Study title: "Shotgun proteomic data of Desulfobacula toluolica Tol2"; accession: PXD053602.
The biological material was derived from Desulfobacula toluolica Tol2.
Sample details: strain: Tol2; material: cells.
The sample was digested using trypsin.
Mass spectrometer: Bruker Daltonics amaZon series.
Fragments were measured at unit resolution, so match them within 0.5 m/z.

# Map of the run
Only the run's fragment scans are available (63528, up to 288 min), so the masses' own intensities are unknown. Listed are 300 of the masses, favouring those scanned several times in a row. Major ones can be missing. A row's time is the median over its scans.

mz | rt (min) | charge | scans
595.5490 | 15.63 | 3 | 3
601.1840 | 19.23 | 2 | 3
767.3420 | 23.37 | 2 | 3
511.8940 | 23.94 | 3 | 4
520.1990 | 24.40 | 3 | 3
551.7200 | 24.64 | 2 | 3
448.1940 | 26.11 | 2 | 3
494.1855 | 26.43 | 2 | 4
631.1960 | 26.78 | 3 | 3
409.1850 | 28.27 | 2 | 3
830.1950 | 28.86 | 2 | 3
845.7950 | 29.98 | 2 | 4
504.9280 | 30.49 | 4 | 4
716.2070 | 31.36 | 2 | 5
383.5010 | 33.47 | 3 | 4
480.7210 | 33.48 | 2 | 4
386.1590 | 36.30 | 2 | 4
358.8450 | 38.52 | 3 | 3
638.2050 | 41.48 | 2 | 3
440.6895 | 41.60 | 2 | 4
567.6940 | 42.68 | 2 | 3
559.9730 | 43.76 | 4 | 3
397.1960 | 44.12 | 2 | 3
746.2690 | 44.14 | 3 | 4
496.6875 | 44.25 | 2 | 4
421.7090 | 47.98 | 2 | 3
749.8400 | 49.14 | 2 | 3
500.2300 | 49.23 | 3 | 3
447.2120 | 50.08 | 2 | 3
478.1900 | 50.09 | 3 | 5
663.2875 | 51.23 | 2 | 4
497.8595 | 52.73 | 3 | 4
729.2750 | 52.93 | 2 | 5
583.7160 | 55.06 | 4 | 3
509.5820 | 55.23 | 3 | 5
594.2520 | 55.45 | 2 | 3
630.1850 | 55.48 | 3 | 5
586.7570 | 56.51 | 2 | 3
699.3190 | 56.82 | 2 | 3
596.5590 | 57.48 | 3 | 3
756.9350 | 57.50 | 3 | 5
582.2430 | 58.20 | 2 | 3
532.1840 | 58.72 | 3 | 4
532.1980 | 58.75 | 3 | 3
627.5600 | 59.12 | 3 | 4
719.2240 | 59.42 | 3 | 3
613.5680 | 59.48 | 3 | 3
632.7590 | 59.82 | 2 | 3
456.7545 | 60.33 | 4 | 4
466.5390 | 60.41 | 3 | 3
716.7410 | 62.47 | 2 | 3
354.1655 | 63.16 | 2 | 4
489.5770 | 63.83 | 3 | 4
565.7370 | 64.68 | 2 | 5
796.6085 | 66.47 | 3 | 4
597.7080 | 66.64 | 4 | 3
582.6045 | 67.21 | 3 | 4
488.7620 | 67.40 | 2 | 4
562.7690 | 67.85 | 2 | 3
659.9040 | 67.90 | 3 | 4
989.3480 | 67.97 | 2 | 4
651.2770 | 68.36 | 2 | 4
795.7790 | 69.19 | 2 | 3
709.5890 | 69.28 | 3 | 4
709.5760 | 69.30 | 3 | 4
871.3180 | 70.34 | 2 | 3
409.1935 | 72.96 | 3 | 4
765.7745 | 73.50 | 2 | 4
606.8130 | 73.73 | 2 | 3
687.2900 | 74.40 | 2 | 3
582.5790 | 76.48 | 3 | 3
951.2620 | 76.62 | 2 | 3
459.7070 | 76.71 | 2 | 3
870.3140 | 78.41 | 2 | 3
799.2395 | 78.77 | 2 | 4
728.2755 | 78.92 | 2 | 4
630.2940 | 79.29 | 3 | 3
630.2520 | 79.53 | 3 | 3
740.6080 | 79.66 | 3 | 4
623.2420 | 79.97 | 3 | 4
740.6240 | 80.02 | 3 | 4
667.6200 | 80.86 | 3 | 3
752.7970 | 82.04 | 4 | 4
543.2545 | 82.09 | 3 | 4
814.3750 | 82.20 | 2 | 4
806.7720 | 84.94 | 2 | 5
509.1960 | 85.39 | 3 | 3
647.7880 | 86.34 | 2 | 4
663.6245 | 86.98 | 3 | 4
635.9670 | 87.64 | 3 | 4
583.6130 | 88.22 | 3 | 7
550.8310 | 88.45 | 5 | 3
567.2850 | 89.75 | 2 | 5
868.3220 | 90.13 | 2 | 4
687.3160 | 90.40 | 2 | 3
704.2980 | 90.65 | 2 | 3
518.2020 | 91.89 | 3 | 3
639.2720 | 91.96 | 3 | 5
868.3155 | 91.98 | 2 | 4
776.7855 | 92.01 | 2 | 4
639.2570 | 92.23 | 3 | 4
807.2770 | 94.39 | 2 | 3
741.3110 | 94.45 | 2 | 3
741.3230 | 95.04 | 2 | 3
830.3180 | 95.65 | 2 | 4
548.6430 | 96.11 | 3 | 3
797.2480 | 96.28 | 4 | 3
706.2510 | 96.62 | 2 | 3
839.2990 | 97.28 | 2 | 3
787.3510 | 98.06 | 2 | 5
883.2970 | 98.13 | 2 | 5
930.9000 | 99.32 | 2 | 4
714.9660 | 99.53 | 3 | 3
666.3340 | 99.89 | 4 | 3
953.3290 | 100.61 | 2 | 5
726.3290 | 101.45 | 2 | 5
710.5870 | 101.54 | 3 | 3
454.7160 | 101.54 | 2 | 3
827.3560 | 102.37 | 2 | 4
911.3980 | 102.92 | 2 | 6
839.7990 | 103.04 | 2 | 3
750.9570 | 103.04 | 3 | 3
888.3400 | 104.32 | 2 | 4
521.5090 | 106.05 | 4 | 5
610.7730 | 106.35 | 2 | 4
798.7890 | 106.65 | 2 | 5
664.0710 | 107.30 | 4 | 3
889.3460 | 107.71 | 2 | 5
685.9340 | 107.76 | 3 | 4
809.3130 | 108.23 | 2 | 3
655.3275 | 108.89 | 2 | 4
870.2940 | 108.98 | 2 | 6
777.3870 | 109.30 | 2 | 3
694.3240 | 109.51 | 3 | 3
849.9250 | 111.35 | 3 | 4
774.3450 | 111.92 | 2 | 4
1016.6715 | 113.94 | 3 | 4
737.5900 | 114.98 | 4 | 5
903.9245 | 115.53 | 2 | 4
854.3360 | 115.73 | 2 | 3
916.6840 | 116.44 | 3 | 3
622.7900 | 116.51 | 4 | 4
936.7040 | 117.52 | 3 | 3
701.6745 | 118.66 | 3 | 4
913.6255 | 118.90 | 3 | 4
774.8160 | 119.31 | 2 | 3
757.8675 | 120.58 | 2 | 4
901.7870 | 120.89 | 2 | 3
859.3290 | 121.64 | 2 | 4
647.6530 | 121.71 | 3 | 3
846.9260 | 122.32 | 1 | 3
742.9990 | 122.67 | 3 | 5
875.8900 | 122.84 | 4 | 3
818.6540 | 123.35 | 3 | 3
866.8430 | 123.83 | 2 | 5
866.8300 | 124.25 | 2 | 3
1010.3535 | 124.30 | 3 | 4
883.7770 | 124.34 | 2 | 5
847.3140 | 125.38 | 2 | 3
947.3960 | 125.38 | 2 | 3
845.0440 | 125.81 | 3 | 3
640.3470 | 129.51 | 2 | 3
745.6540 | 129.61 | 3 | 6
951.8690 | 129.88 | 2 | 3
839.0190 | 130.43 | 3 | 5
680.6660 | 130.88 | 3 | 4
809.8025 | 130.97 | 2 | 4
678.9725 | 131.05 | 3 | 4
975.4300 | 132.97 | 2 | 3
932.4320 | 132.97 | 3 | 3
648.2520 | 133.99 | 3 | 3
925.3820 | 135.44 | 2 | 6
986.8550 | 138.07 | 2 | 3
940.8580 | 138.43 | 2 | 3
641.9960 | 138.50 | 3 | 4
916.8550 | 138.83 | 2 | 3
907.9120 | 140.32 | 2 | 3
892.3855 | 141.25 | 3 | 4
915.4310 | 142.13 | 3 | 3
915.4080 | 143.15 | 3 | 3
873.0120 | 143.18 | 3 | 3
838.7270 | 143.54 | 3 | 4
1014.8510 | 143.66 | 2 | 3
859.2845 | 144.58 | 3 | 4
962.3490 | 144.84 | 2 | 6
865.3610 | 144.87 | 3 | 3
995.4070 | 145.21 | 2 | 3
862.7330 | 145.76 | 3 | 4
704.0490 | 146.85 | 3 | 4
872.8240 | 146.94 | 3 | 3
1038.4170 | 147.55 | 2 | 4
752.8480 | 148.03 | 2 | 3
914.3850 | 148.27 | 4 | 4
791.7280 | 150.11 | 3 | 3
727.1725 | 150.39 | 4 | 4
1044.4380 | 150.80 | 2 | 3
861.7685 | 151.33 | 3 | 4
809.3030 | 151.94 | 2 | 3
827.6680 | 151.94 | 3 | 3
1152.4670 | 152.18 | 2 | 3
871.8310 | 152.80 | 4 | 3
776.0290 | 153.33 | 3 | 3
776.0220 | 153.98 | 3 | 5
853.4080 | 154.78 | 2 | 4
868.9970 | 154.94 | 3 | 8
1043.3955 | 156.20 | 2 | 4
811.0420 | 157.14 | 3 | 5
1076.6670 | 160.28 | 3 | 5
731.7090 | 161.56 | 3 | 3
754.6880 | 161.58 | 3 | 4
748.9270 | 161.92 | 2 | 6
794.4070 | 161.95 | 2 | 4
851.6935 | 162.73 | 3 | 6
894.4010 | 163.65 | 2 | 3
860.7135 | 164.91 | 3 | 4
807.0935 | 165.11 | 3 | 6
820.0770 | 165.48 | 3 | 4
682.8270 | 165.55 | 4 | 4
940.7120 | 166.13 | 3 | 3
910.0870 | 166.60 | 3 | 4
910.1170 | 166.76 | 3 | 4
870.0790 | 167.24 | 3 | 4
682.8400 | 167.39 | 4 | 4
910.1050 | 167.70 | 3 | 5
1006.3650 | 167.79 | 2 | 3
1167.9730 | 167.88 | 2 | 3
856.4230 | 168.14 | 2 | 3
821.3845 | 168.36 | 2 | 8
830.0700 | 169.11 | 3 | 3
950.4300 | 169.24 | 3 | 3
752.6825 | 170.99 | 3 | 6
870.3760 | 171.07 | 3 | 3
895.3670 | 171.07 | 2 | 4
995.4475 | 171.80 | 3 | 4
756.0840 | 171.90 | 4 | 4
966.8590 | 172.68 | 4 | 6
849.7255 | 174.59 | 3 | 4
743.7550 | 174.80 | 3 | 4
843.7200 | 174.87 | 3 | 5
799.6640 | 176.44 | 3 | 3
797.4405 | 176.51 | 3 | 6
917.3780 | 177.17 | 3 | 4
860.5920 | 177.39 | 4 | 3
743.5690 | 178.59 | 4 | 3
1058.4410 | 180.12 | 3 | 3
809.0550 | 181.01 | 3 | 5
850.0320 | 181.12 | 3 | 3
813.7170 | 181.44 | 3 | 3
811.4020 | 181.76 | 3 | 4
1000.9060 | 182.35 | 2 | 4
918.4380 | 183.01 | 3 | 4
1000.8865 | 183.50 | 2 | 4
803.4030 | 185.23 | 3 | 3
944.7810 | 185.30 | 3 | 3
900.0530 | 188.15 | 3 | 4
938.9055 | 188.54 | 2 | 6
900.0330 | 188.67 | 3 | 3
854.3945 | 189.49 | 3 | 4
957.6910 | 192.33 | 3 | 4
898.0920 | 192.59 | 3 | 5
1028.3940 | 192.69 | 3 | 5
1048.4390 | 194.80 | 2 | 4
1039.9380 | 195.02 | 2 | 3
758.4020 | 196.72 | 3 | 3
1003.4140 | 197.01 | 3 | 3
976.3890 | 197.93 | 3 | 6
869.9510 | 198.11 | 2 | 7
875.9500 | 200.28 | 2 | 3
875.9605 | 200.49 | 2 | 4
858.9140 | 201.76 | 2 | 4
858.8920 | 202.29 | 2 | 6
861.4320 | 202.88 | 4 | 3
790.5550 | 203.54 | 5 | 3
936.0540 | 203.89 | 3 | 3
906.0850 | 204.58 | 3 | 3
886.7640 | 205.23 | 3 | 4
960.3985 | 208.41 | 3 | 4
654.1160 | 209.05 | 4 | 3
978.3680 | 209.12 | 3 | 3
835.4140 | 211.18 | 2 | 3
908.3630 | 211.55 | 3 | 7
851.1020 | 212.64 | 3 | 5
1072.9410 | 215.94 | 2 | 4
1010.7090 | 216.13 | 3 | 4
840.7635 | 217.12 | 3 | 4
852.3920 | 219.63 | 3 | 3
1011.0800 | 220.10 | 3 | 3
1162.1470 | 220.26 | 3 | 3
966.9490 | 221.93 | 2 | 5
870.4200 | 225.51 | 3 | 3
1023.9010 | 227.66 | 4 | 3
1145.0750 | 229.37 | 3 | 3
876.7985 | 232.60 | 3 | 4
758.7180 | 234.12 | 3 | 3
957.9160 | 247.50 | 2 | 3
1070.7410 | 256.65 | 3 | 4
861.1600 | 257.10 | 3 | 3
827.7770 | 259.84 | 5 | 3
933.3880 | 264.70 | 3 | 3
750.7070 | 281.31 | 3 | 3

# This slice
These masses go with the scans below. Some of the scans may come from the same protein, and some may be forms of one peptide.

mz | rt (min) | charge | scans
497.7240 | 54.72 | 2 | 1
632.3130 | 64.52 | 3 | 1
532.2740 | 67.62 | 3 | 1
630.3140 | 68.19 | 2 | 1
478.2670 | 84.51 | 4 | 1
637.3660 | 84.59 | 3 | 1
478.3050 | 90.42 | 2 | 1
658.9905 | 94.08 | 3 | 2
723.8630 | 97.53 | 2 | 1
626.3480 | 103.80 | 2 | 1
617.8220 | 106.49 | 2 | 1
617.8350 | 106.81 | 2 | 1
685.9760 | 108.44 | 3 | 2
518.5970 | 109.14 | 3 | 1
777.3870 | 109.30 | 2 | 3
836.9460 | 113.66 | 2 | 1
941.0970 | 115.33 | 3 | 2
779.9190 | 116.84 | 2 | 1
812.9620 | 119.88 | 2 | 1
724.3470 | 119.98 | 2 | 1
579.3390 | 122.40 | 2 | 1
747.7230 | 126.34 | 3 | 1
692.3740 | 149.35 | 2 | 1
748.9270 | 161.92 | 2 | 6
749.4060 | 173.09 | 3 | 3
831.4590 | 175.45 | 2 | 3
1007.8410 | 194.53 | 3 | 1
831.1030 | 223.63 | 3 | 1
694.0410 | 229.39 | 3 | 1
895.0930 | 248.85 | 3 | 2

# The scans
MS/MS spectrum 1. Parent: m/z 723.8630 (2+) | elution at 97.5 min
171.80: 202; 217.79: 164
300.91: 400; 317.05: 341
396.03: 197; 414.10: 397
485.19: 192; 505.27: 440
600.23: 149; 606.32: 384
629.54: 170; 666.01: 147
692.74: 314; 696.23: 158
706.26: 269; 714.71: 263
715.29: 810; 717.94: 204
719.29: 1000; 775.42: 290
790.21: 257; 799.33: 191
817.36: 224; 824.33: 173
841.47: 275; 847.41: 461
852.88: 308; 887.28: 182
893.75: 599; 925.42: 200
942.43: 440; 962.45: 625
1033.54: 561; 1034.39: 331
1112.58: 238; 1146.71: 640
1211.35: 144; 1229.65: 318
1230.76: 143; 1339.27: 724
Top candidate: NGEIADQITGMVAK
How sure: confident
Alternative assignments: none found
From: Thioredoxin (trxA, K0NC79)
Annotation:
719.29,y7
715.29,parent-H2O++
1146.71,y11
962.45,y9
1033.54,y10
847.41,y8
505.27,y5
942.43,b9
300.91,b3
414.10,b4
606.32,y6
317.05,y3
1034.39,y10 isotope
1229.65,b12
841.47,b8
1112.58,b11-H2O
171.80,b2
925.42,b9-NH3
396.03,b4-H2O
485.19,b5
824.33,b8-NH3
629.54,y12-H2O++
600.23,b6
1230.76,b12 isotope

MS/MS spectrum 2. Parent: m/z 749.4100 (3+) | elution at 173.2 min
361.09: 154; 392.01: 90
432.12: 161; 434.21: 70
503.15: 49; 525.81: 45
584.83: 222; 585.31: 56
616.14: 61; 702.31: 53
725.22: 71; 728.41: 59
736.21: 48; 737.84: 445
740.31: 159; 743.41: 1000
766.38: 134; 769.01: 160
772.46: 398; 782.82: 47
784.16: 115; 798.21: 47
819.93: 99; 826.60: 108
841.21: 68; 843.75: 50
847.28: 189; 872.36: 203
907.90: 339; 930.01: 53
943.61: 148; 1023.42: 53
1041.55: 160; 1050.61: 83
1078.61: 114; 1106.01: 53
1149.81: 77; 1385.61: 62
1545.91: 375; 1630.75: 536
Top candidate: SNSLVIIHDVPEVAGVIAATLK
How sure: probable
Alternative assignments: none found
From: Uncharacterized protein, related to rhodanese (TOL2_C28060, K0NHX4)
Annotation:
743.41,parent-H2O+++
1630.75,b16
737.84,b14++
772.46,y8
907.90,b18++
584.83,y12++
872.36,b17++
847.28,b8-NH3
432.12,y4
1041.55,b21-H2O++
361.09,y3
943.61,b19++
766.38,b15++
1078.61,b10
1050.61,b21++
1385.61,b13-H2O
616.14,y6
702.31,b13++
1023.42,y20++
503.15,y5

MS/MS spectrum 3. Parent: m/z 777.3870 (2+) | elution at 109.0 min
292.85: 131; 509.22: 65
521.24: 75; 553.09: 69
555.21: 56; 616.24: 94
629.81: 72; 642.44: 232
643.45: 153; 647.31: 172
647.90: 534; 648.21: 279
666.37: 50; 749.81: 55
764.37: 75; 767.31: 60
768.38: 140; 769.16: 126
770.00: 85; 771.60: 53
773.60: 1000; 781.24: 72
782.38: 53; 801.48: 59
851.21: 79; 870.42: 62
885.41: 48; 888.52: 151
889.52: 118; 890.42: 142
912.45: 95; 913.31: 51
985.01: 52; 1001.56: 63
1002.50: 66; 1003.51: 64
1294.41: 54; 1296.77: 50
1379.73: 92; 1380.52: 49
Top candidate: FLYELDMPIKER
How sure: confident
Alternative assignments: none found
From: Formate--tetrahydrofolate ligase (fhs, K0NKT5)
Annotation:
773.60,y6
642.44,y5
647.31,y10++
888.52,y7
768.38,parent-H2O++
912.45,b7
1379.73,b11
764.37,b6-NH3
1001.56,y8
870.42,y7-H2O
913.31,b7 isotope
666.37,b5

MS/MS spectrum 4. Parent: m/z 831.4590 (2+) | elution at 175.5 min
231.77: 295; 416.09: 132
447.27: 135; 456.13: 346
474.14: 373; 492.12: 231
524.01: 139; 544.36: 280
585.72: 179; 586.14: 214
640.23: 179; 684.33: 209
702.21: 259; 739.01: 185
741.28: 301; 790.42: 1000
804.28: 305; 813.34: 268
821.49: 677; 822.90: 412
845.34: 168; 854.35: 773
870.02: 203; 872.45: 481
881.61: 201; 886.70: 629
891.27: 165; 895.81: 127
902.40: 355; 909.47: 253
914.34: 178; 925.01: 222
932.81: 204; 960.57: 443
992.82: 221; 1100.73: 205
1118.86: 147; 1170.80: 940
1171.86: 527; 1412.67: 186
Top candidate: EGGTFPLGIFVQIAGR
How sure: probable
Alternative assignments: none found
From: CO-methylating acetyl-CoA synthase (cdhC, K0N5L0)
Annotation:
790.42,y7
1170.80,y11
854.35,b9-H2O
1171.86,y11 isotope
872.45,b9
960.57,y9
822.90,parent-H2O++
474.14,b5-H2O
741.28,b8-H2O
544.36,y5
702.21,b7
492.12,b5
586.14,y11++
684.33,b7-H2O
1100.73,b11-H2O
1412.67,b14-H2O
416.09,y4

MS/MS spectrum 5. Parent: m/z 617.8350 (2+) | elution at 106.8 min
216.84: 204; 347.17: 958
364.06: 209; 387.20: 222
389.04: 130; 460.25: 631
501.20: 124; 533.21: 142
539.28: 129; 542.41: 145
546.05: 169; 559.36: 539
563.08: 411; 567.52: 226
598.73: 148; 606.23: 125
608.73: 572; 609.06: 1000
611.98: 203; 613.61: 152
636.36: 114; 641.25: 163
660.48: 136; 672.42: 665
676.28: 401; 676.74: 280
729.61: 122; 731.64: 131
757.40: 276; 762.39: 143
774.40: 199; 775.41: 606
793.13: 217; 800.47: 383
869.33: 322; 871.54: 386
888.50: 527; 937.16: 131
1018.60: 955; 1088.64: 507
Top candidate: TDFAQLVIAEK
How sure: confident
Alternative assignments: none found
From: Uncharacterized protein, related to rhodanese (TOL2_C28060, K0NHX4)
Annotation:
609.06,parent-H2O++
347.17,y3
1018.60,y9
672.42,y6
460.25,y4
775.41,b7
559.36,y5
888.50,b8
1088.64,b10
676.28,b6
871.54,y8
800.47,y7
757.40,b7-H2O
567.52,y10++
364.06,b3
542.41,y5-NH3

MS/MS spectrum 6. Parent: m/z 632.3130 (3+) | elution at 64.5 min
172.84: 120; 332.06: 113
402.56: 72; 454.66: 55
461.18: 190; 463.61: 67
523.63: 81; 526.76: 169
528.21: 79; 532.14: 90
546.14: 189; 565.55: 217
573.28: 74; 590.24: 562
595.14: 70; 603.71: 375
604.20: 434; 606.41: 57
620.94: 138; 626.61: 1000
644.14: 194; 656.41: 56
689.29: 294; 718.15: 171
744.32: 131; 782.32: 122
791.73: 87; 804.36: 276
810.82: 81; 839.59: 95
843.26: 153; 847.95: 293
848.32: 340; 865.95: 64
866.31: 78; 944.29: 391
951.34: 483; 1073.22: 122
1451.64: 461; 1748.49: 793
Top candidate: SLNEGDKVTFDVEEGQK
How sure: confident
Alternative assignments: none found
From: CspA3: major cold shock protein (cspA3, K0NGN5)
Annotation:
626.61,parent-H2O+++
590.24,y5
951.34,y8
1451.64,y13
604.20,b11++
944.29,b9
848.32,y15++
689.29,y6
804.36,y7
565.55,y15+++
644.14,b12-H2O++
461.18,y4
546.14,b10++
718.15,b13++
526.76,y9++
843.26,b8
744.32,b7
332.06,y3
810.82,b15++
573.28,y5-NH3
402.56,y7++
463.61,b9-H2O++
865.95,b16-H2O++

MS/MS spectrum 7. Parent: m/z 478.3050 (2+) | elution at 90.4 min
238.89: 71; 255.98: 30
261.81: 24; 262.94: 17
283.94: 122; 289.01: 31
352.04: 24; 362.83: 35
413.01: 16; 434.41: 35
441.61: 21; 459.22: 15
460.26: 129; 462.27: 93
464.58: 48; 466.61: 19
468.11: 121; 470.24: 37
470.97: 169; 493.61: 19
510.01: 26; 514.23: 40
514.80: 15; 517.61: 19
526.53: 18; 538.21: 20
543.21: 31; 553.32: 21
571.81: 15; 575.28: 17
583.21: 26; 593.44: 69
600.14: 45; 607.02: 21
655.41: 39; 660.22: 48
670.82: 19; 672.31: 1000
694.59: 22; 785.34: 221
Top candidate: IGLPLVTSR
How sure: confident
Alternative assignments: none found
From: Serine hydroxymethyltransferase (glyA, K0NLA9)
Annotation:
672.31,y6
785.34,y7
283.94,b3
462.27,y4
593.44,b6
655.41,y6-NH3
255.98,a3

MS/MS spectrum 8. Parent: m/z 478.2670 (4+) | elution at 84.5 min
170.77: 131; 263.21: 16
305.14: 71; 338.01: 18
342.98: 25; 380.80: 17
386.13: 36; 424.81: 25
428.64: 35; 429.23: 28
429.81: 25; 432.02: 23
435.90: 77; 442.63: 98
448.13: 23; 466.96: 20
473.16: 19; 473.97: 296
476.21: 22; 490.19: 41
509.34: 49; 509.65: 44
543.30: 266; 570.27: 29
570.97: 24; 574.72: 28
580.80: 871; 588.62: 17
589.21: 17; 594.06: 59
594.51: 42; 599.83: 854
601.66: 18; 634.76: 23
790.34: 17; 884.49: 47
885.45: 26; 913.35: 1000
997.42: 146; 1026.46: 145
Top candidate: LGLTKEELLPQGHYIAK
How sure: confident
Alternative assignments: none found
From: Formate--tetrahydrofolate ligase (fhs, K0NKT5)
Annotation:
913.35,y8
580.80,y15+++
599.83,y16+++
473.97,parent-H2O++++
543.30,y14+++
997.42,b9
1026.46,y9
170.77,b2
442.63,b8++
305.14,y8+++
509.34,y13+++
884.49,b8
490.19,b9-H2O++
386.13,b7++
570.27,y10++
885.45,b8 isotope
342.98,y9+++
634.76,y11++
476.21,y4-H2O

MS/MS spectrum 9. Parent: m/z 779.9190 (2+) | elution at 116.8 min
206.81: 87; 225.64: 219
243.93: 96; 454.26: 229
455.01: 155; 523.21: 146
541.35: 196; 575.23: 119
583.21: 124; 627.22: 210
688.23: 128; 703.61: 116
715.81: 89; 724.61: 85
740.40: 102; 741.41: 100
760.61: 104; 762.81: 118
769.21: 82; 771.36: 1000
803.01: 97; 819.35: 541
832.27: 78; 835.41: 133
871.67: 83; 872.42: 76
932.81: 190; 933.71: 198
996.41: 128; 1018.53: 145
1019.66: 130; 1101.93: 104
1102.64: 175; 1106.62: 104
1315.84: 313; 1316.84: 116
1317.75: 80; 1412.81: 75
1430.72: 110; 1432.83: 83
Top candidate: KDVNGILMFSPLPK
How sure: confident
Alternative assignments: none found
From: Bifunctional protein FolD (folD, K0NHK9)
Annotation:
771.36,parent-H2O++
819.35,y7
1315.84,y12
454.26,y4
627.22,b6
541.35,y5
1102.64,y10
523.21,y9++ or y5-H2O
1018.53,b9
688.23,y6
1316.84,y12 isotope
1430.72,y13
740.40,b7
243.93,b2 or y2
715.81,y13++
871.67,b8

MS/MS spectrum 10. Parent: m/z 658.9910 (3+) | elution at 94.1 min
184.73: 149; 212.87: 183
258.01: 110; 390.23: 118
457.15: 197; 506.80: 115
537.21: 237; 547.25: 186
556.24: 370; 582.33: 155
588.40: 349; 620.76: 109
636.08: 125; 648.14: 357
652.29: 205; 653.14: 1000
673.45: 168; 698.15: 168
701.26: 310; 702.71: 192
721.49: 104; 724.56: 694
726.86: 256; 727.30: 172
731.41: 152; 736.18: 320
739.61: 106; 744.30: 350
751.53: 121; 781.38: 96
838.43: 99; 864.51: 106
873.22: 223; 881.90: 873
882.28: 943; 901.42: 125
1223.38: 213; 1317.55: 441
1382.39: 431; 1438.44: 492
Top candidate: LVSGGTDNHMVLVDFSQR
How sure: confident
Alternative assignments: none found
From: Serine hydroxymethyltransferase (glyA, K0NLA9)
Annotation:
653.14,parent-H2O+++
882.28,y16++
1438.44,b14
556.24,b11++
744.30,b8
588.40,y16+++
537.21,y4
652.29,y5
547.25,b11-H2O++
212.87,b2
727.30,b8-NH3
673.45,y11++
901.42,b17++
751.53,y6
390.23,y3
506.80,b10++
864.51,y7
838.43,y15++
781.38,y13++

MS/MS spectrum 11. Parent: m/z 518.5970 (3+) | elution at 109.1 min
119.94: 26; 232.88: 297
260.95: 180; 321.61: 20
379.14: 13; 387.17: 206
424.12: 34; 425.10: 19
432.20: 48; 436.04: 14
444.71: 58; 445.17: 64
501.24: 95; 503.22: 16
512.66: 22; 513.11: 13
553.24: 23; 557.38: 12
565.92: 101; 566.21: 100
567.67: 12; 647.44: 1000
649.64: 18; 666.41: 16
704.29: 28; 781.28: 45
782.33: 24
Top candidate: FLYELDMPIKER
How sure: confident
Alternative assignments: none found
From: Formate--tetrahydrofolate ligase (fhs, K0NKT5)
Annotation:
647.44,y10++
387.17,y6++
260.95,b2
565.92,y9++
501.24,y8++
445.17,y7++
432.20,y3
781.28,b6
424.12,b3
704.29,y11++
782.33,b6 isotope
553.24,b4
512.66,parent-H2O+++

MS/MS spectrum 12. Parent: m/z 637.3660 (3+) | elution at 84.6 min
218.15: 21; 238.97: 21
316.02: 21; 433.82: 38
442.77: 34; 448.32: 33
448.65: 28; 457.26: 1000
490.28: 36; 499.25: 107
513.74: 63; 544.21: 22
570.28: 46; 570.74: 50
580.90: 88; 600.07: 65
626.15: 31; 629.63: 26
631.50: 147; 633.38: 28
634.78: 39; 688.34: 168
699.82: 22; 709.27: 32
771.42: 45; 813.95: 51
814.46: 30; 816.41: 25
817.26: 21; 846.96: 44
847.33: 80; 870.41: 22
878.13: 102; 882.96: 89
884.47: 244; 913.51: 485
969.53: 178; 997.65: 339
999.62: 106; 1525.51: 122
The same neutral mass as scan 8, in a different charge state and at about the same time. Shared peaks include scan 8's b8, b8++, b9, y8, y10++, y11++ and y15+++.
Top candidate: LGLTKEELLPQGHYIAK
How sure: confident
Alternative assignments: none found
From: Formate--tetrahydrofolate ligase (fhs, K0NKT5)
Annotation:
457.26,y8++
913.51,y8
997.65,b9
884.47,b8
969.53,a9
688.34,y6
499.25,b9++
882.96,b16++
580.90,y15+++
847.33,b15++
513.74,y9++
813.95,y14++
570.28,y10++
771.42,b7
634.78,y11++
433.82,b8-H2O++
490.28,b9-H2O++
442.77,b8++
448.32,y8-H2O++
709.27,b13++
816.41,y7
870.41,y15++
218.15,y2

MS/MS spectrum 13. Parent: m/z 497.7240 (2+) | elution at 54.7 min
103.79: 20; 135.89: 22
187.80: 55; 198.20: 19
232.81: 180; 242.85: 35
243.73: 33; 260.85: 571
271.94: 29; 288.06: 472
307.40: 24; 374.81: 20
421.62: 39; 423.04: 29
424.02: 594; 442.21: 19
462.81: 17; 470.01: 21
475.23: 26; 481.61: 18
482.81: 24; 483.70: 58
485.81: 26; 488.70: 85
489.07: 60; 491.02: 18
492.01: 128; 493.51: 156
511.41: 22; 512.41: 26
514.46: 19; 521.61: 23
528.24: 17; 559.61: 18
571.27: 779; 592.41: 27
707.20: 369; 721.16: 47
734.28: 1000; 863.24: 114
Top candidate: MEYPADIR
How sure: confident
Alternative assignments: none found
From: MvhD5: methyl-viologen-reducing hydrogenase, delta subunit (mvhD5, K0NI30)
Annotation:
734.28,y6
571.27,y5
424.02,b3
260.85,b2
288.06,y2
707.20,b6
232.81,a2
863.24,y7
488.70,parent-H2O++
242.85,b2-H2O
135.89,immonium Y

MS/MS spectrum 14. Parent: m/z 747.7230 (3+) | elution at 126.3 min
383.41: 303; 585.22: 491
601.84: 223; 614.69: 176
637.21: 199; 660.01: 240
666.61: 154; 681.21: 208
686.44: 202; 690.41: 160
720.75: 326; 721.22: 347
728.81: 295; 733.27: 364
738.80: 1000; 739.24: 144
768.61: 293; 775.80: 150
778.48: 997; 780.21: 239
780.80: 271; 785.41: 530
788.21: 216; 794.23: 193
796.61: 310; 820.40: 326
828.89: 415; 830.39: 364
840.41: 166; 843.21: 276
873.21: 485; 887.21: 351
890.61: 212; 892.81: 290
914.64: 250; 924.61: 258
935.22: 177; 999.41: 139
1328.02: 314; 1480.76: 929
Top candidate: ALHFIRDDEMVEVTPISIR
How sure: confident
Alternative assignments: none found
From: Large ribosomal subunit assembly factor BipA (typA, K0NCT1)
Annotation:
778.48,b13++
785.41,y7
585.22,y5
828.89,b14++
830.39,y14++
887.21,y15++
728.81,b12++
768.61,y7-NH3
914.64,y8
686.44,y6
637.21,y11++
614.69,b10++

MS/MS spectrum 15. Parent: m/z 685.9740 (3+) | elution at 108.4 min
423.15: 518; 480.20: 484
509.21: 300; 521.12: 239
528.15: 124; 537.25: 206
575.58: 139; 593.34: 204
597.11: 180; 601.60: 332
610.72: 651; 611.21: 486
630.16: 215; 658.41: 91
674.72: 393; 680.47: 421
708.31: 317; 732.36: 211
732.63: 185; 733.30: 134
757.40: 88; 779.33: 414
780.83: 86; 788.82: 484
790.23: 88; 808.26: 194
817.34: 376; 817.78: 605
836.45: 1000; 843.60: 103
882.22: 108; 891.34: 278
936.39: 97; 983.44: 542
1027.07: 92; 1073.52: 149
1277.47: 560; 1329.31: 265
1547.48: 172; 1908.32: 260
Top candidate: LADYHVTESGFGADIGFEK
How sure: confident
Alternative assignments: none found
From: Formate--tetrahydrofolate ligase (fhs, K0NKT5)
Annotation:
836.45,y8
610.72,b11++
817.78,b16++
1277.47,b12
983.44,y9
423.15,y3
480.20,y4
788.82,b15++
779.33,y7
674.72,b13++
708.31,y6
509.21,b9++
891.34,b17++
521.12,y10++
630.16,b12-H2O++
732.36,b14++
537.25,b10++
593.34,y5
808.26,b16-H2O++
1073.52,b10
528.15,b10-H2O++
936.39,y17++

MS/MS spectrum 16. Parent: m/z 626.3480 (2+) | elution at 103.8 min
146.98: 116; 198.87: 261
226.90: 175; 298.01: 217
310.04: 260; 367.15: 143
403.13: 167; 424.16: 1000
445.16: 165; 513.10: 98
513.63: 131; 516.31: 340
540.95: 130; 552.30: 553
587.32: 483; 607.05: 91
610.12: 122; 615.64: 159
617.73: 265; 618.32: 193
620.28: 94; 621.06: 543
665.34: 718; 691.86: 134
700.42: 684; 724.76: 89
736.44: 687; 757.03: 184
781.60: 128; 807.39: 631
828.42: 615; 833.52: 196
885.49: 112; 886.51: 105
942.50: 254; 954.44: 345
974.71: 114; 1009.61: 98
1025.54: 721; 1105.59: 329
Top candidate: LIAFAAIQGGYK
How sure: confident
Alternative assignments: none found
From: CO-methylating acetyl-CoA synthase (cdhC, K0N5L0)
Annotation:
424.16,y4
1025.54,y10
665.34,y6
736.44,y7
700.42,b7
807.39,y8
828.42,b8
552.30,y5
587.32,b6
954.44,y9
516.31,b5
1105.59,b11
310.04,y2
942.50,b10
618.32,parent-NH3++
445.16,b4
367.15,y3
146.98,y1
885.49,b9

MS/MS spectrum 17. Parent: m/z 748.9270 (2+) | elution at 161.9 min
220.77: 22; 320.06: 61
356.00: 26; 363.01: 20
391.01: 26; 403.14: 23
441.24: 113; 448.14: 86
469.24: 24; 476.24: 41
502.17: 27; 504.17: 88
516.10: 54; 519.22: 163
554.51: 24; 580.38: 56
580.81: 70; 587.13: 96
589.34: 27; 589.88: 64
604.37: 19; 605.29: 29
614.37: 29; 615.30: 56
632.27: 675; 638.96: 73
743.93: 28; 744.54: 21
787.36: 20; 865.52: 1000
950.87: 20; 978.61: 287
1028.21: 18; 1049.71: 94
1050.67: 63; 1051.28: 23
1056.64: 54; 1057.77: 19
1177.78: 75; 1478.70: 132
Top candidate: YGVQAIPTLIFFK
How sure: confident
Alternative assignments: none found
From: Thioredoxin (trxA, K0NC79)
Annotation:
865.52,y7
632.27,b6
978.61,y8
519.22,b5
441.24,y3
1049.71,y9
448.14,b4
1177.78,y10
638.96,y11++
1050.67,y9 isotope
320.06,b3
615.30,b6-NH3
580.38,y10-H2O++
1056.64,b10
614.37,b6-H2O
589.34,y10++
502.17,b5-NH3
554.51,y4
1057.77,b10 isotope
604.37,a6

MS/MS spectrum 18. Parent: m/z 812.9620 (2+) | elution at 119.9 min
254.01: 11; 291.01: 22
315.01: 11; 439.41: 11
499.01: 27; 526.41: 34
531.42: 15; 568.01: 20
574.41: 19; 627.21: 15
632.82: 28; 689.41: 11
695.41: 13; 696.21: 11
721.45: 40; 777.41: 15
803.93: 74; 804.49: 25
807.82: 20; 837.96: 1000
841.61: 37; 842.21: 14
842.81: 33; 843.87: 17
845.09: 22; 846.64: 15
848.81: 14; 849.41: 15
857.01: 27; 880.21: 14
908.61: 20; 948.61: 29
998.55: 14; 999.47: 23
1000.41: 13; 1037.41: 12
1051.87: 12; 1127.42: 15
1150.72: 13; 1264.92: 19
Top candidate: ALGGSLKPLVDVIASGK
How sure: confident
Alternative assignments: none found
From: Carbon monoxide dehydrogenase (cooS, K0NSJ7)
Annotation:
803.93,parent-H2O++
526.41,b11++
499.01,b6
291.01,y3

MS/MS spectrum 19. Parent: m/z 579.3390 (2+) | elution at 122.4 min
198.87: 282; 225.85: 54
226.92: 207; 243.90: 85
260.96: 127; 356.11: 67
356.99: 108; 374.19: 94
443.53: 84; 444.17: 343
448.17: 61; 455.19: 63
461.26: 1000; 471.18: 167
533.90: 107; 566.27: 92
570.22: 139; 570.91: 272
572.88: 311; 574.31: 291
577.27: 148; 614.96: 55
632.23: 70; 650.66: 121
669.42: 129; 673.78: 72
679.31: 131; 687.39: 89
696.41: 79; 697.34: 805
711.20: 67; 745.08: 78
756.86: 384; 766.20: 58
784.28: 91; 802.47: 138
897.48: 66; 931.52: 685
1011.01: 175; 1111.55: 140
Top candidate: LLEDLISLNK
How sure: confident
Alternative assignments: none found
From: Uncharacterized protein, related to rhodanese (TOL2_C28060, K0NHX4)
Annotation:
461.26,y4
697.34,b6
931.52,y8
444.17,y4-NH3
574.31,y5
226.92,b2
471.18,b4
570.22,parent-H2O++
802.47,y7
679.31,b6-H2O
669.42,y6-H2O or a6
260.96,y2
374.19,y3
566.27,b5-H2O
784.28,b7
687.39,y6
897.48,b8
766.20,b7-H2O

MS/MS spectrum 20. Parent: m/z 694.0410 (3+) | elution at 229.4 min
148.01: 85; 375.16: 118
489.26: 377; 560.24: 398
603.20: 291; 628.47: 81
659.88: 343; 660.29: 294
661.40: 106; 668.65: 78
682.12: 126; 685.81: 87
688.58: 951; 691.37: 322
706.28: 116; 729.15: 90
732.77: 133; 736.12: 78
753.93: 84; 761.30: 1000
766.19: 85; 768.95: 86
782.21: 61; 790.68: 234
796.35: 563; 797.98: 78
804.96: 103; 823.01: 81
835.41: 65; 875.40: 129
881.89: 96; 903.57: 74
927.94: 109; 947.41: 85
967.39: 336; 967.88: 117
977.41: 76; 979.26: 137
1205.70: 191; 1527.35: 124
Top candidate: FGIAVSSEVMAILAMANDLK
How sure: probable
Alternative assignments: none found
From: Formate--tetrahydrofolate ligase (fhs, K0NKT5)
Annotation:
761.30,b15++
796.35,b16++
560.24,y5
489.26,y4
659.88,b13++
691.37,y6
603.20,b12++
1205.70,b12
875.40,y8
375.16,y3
967.88,b19++
881.89,y17++

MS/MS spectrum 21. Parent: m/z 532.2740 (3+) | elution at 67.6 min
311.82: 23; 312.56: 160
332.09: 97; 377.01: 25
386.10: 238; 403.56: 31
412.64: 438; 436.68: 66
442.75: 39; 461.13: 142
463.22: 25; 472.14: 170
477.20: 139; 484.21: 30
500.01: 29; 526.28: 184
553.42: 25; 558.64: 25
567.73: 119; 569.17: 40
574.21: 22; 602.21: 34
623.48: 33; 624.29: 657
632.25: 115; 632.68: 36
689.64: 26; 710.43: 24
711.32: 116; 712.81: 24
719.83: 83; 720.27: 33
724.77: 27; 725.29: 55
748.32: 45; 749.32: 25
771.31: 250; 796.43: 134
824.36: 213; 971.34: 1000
Top candidate: VGARPDDLFYEGGAK
How sure: confident
Alternative assignments: none found
From: Bifunctional protein FolD (folD, K0NHK9)
Annotation:
971.34,b9
624.29,y6
412.64,b8++
771.31,y7
386.10,y7++
824.36,b8
526.28,parent-H2O+++
312.56,y6++
461.13,y5
477.20,b9-H2O++
567.73,b10++
711.32,b7
632.25,b11++
332.09,y4
719.83,y13++
748.32,y14++
442.75,y8++
724.77,b14++
463.22,b5-H2O

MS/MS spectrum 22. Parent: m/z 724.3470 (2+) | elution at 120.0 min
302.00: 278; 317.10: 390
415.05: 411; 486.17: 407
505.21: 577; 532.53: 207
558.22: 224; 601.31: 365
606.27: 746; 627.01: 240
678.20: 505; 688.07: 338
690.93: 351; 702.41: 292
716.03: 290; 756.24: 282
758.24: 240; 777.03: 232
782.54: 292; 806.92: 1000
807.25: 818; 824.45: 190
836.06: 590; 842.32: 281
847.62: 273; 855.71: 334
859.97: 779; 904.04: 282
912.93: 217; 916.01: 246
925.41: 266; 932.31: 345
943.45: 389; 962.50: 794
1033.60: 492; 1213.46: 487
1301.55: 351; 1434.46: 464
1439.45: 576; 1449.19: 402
Relative to scan 1, the neutral mass is about 0.97 Da heavier. The peaks in common include scan 1's y3, y5, y6, y8, y9 and y10.
Top candidate: N(deam)GEIADQITGMVAK
How sure: probable
Alternative assignments: none found
From: Thioredoxin (trxA, K0NC79)
Annotation:
962.50,y9
606.27,y6
505.21,y5
1033.60,y10
415.05,b4
486.17,b5
317.10,y3
943.45,b9
601.31,b6
1301.55,b13
702.41,y7-NH3
842.32,b8
302.00,b3
847.62,y8
925.41,b9-H2O
824.45,b8-H2O

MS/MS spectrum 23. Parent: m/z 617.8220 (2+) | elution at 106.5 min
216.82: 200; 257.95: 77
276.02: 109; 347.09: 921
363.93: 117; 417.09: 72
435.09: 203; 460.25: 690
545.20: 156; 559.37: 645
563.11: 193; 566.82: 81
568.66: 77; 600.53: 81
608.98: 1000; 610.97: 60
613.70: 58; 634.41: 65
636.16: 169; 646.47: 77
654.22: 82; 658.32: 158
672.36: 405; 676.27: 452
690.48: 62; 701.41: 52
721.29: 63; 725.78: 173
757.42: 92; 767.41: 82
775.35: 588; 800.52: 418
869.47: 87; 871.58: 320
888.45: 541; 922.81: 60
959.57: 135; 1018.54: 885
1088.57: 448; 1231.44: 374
Same precursor as scan 5 and at about the same time. Shared peaks include that scan's b10, y3, y4, y5, y6, y7, y8 and y9.
Top candidate: TDFAQLVIAEK
How sure: confident
Alternative assignments: none found
From: Uncharacterized protein, related to rhodanese (TOL2_C28060, K0NHX4)
Annotation:
608.98,parent-H2O++
347.09,y3
1018.54,y9
460.25,y4
559.37,y5
775.35,b7
888.45,b8
676.27,b6
1088.57,b10
800.52,y7
672.36,y6
871.58,y8
435.09,b4
216.82,b2
563.11,b5
658.32,b6-H2O
545.20,b5-H2O
959.57,b9
363.93,b3
276.02,y2
757.42,b7-H2O
654.22,y6-H2O
257.95,y2-H2O
417.09,b4-H2O

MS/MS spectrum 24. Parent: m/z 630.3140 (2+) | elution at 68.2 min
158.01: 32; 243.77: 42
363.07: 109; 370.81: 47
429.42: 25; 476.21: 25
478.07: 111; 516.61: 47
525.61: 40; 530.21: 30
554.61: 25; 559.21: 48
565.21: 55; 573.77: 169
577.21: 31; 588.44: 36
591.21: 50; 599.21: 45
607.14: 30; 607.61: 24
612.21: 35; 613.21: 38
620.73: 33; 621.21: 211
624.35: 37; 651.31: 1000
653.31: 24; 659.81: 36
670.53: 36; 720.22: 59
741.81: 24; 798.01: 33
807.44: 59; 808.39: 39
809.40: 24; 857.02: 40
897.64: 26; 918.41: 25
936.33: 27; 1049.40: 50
Top candidate: IPIESEIDTSR
How sure: confident
Alternative assignments: none found
From: 2Fe-2S ferredoxin iron-sulfur protein (TOL2_C11350, K0N586)
Annotation:
651.31,b6-H2O
621.21,parent-H2O++
573.77,y10++
478.07,y4
363.07,y3
720.22,y6
1049.40,y9
591.21,y5
158.01,y1-NH3
936.33,y8
918.41,y8-H2O

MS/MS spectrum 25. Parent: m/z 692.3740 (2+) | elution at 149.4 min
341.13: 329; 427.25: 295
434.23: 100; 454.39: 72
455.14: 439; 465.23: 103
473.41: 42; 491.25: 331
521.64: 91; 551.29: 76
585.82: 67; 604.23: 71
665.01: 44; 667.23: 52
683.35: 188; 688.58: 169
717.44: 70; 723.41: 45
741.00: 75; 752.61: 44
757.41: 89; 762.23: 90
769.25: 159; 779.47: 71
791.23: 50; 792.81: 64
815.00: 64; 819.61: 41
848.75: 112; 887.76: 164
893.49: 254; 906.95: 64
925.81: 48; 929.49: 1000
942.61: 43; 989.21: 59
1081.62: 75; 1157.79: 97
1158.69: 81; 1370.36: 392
Top candidate: IIDIPDLIGMQR
How sure: confident
Alternative assignments: none found
From: DNA-directed RNA polymerase subunit beta (rpoB, K0NLM1)
Annotation:
929.49,y8
455.14,b4
491.25,y4
427.25,a4
893.49,b8
683.35,parent-H2O++
465.23,y8++
434.23,y3
1157.79,y10
521.64,y9++
1158.69,y10 isotope
1081.62,b10
604.23,y5
717.44,y6
667.23,b6

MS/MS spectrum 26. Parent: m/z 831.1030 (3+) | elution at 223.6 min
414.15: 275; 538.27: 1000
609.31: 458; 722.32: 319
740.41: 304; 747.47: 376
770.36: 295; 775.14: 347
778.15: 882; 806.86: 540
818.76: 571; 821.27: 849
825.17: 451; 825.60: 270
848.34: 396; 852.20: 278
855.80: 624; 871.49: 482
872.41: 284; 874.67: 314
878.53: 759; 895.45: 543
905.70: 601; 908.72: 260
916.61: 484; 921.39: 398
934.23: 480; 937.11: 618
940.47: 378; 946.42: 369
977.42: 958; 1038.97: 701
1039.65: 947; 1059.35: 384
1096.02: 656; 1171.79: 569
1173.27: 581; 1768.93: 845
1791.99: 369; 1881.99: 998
Top candidate: NWLPYLGPLLDAGMAGVIAYEVK selected as M+1
How sure: likely
Alternative assignments: N(deam)WLPYLGPLLDAGMAGVIAYEVK (unlikely)
A deamidated peptide is hard to tell from a heavier isotope of the unmodified one.
From: CO-methylating acetyl-CoA synthase (cdhC, K0N5L0)
Annotation, taking the likeliest candidate:
538.27,y4
1881.99,b18
977.42,b19++
821.27,y7
1768.93,b17
878.53,y8
1038.97,y20++
1096.02,y21++
806.86,b15++
609.31,y5
722.32,y6
770.36,b6-NH3
852.20,y17++
414.15,b3
908.72,y18++

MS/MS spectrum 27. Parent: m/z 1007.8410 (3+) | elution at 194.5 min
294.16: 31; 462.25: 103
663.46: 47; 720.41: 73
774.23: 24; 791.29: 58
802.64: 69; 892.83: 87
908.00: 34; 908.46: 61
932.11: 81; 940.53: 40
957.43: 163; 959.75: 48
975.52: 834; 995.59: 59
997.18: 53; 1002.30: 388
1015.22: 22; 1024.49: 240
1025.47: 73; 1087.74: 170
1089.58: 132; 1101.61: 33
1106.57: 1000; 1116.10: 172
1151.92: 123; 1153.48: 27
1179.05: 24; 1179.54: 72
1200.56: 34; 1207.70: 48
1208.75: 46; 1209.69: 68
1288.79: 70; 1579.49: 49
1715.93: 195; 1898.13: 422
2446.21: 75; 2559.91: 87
Top candidate: EVLTYGGAGFIVPVAGAISLMPGTGSNPAFK
How sure: confident
Alternative assignments: none found
From: Formate--tetrahydrofolate ligase (fhs, K0NKT5)
Annotation:
1106.57,y11
975.52,y10
1898.13,b20-H2O
1002.30,parent-H2O+++
1024.49,b21++
1715.93,b18
1116.10,y23++
1087.74,y22++
957.43,y20++ or y10-H2O
1089.58,y11-NH3
1151.92,y24++ or b24++
462.25,y4
892.83,b19-H2O++
2446.21,b26
1288.79,y13-H2O
908.46,y19++
995.59,b10
791.29,b8
1207.70,b12
294.16,y2
1015.22,b21-H2O++

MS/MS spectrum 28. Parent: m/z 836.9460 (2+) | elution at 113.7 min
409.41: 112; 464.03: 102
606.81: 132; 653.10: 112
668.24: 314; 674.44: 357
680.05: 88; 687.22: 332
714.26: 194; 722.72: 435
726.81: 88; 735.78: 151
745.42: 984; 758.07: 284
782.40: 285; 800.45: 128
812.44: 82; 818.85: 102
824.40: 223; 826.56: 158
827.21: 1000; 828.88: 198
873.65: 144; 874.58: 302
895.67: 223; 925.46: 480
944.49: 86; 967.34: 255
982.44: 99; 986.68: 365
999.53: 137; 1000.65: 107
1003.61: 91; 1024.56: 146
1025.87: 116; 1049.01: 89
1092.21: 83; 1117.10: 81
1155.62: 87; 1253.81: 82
Top candidate: VETIEDLKAPLAFAR
How sure: confident
Alternative assignments: none found
From: CO-methylating acetyl-CoA synthase (cdhC, K0N5L0)
Annotation:
745.42,y7
722.72,y13++
986.68,y9
674.44,y6
687.22,b6
782.40,b7-H2O
873.65,y8
999.53,b9
800.45,b7
1000.65,b9 isotope

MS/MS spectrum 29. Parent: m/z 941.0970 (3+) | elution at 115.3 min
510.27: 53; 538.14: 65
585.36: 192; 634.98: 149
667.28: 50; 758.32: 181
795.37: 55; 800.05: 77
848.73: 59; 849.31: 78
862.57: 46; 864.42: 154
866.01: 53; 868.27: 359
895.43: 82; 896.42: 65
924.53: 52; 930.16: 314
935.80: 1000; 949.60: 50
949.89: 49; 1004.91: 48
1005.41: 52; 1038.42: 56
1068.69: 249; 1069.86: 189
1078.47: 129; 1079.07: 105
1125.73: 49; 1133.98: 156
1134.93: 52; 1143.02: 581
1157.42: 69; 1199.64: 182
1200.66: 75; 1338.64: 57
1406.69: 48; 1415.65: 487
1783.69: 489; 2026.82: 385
Top candidate: GYGFIEQENGPDVFVHHSGIEGTGFK
How sure: probable
Alternative assignments: none found
From: CspA3: major cold shock protein (cspA3, K0NGN5)
Annotation:
1143.02,y21++
1783.69,y17
1415.65,y13
2026.82,y19
585.36,y11++
758.32,y14++
1133.98,y21-NH3++ or y21-H2O++
864.42,y16++
634.98,y12++
1078.47,y20++ or b10-NH3
895.43,y9 or b16++
1157.42,b21++
538.14,b5
848.73,y23+++
1038.42,b9
795.37,b7
949.60,y18++
667.28,b6
1004.91,y19-H2O++
1406.69,b13

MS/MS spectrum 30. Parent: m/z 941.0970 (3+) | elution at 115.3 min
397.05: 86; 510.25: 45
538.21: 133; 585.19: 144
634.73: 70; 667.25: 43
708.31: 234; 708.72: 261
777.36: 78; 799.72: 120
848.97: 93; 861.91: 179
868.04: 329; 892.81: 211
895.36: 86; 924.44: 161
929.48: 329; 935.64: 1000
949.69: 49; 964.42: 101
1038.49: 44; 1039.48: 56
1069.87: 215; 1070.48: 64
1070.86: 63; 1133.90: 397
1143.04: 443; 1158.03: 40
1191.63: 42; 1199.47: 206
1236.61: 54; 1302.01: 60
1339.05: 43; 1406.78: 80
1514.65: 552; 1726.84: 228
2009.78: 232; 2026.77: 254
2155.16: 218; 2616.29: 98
The same precursor as scan 29 and at about the same time. Recurring here: scan 29's b9, b13, y11++, y12++, y18++, y19, y21++ and y23+++.
Top candidate: GYGFIEQENGPDVFVHHSGIEGTGFK
How sure: probable
Alternative assignments: none found
From: CspA3: major cold shock protein (cspA3, K0NGN5)
Annotation:
1514.65,y14
1143.04,y21++
1133.90,y21-H2O++ or y21-NH3++
868.04,y24+++
708.72,y13++
2026.77,y19
2009.78,y19-NH3
1726.84,y16
2155.16,y20
892.81,y17++ or b25+++
1199.47,y22++
861.91,y24-H2O+++
924.44,b8
585.19,y11++
538.21,b5
799.72,y22+++
964.42,b17++
848.97,y23+++
397.05,a4
895.36,y9
1406.78,b13
634.73,y12++
949.69,y18++
510.25,a5
1038.49,b9
667.25,b6

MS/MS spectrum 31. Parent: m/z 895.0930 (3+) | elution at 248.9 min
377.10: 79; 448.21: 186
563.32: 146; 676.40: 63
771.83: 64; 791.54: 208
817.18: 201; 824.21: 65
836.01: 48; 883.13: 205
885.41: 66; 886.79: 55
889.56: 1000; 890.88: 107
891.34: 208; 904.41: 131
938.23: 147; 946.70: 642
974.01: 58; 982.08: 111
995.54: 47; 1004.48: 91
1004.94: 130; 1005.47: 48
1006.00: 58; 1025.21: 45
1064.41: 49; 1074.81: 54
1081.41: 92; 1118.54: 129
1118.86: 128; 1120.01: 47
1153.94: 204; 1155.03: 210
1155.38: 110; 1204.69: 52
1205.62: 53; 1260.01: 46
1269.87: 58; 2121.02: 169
Top candidate: DARPDEVLDMVYDLFIDLDATEK
How sure: probable
Alternative assignments: none found
From: Large ribosomal subunit assembly factor BipA (typA, K0NCT1)
Annotation:
946.70,b16++
791.54,y7
1153.94,b20++
817.18,b14++
448.21,y4
2121.02,b18
938.23,b16-H2O++
563.32,y5
904.41,y8
1004.94,b17++
1118.54,b19++
890.88,b15++
377.10,y3
885.41,y15-H2O++
771.83,y13++
676.40,y6
1204.69,b21++
995.54,b17-H2O++
1260.01,b22-H2O++

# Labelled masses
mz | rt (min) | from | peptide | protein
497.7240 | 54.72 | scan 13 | MEYPADIR | mvhD5
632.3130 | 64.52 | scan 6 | SLNEGDKVTFDVEEGQK | cspA3
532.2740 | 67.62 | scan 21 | VGARPDDLFYEGGAK | folD
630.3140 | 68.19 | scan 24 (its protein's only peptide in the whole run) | IPIESEIDTSR | 2Fe-2S ferredoxin iron-sulfur protein (K0N586) (rests on one peptide)
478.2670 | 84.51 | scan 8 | LGLTKEELLPQGHYIAK | fhs
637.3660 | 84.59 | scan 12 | LGLTKEELLPQGHYIAK | fhs
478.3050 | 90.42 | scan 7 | IGLPLVTSR | glyA
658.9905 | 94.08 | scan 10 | LVSGGTDNHMVLVDFSQR | glyA
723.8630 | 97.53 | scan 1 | NGEIADQITGMVAK | trxA
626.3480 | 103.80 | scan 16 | LIAFAAIQGGYK | cdhC
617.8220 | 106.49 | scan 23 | TDFAQLVIAEK | Uncharacterized protein, related to rhodanese (K0NHX4)
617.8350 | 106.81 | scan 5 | TDFAQLVIAEK | Uncharacterized protein, related to rhodanese (K0NHX4)
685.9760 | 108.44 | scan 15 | LADYHVTESGFGADIGFEK | fhs
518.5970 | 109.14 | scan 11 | FLYELDMPIKER | fhs
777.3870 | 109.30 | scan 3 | FLYELDMPIKER | fhs
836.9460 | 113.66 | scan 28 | VETIEDLKAPLAFAR | cdhC
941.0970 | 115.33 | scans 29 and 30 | GYGFIEQENGPDVFVHHSGIEGTGFK | cspA3
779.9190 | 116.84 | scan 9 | KDVNGILMFSPLPK | folD
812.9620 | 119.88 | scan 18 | ALGGSLKPLVDVIASGK | cooS
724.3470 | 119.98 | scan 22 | N(deam)GEIADQITGMVAK | trxA
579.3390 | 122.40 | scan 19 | LLEDLISLNK | Uncharacterized protein, related to rhodanese (K0NHX4)
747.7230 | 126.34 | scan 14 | ALHFIRDDEMVEVTPISIR | typA
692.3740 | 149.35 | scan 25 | IIDIPDLIGMQR | rpoB
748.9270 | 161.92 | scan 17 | YGVQAIPTLIFFK | trxA
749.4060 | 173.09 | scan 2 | SNSLVIIHDVPEVAGVIAATLK | Uncharacterized protein, related to rhodanese (K0NHX4)
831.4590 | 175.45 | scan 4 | EGGTFPLGIFVQIAGR | cdhC
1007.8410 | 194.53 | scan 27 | EVLTYGGAGFIVPVAGAISLMPGTGSNPAFK | fhs
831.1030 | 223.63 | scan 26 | NWLPYLGPLLDAGMAGVIAYEVK selected as M+1 (uncertain) | cdhC
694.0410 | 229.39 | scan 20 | FGIAVSSEVMAILAMANDLK | fhs
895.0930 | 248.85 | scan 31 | DARPDEVLDMVYDLFIDLDATEK | typA

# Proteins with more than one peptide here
- Scans 1, 17 and 22: 2 peptides of Thioredoxin (trxA, K0NC79). These scans cover residues 71-97 of its 108 residues.
- Scans 2, 5, 19 and 23: 3 peptides of Uncharacterized protein, related to rhodanese (TOL2_C28060, K0NHX4). These scans cover residues 33-53 and 100-121 of its 132 residues.
- Scans 3, 8, 11, 12, 15, 20 and 27: 5 peptides of Formate--tetrahydrofolate ligase (fhs, K0NKT5). These scans cover residues 31-47, 220-239, 317-335, 469-480 and 546-576 of its 591 residues.
- Scans 4, 16, 26 and 28: 4 peptides of CO-methylating acetyl-CoA synthase (cdhC, K0N5L0). These scans cover residues 4-15, 57-71, 82-104 and 386-401 of its 737 residues.
- Scans 6, 29 and 30: 2 peptides of CspA3: major cold shock protein (cspA3, K0NGN5). These scans cover residues 14-56 of its 66 residues.
- Scans 7 and 10: 2 peptides of Serine hydroxymethyltransferase (glyA, K0NLA9). These scans cover residues 303-320 and 358-366 of its 414 residues.
- Scans 9 and 21: 2 peptides of Bifunctional protein FolD (folD, K0NHK9). These scans cover residues 39-53 and 88-101 of its 285 residues.
- Scans 14 and 31: 2 peptides of Large ribosomal subunit assembly factor BipA (typA, K0NCT1). These scans cover residues 140-162 and 573-591 of its 615 residues.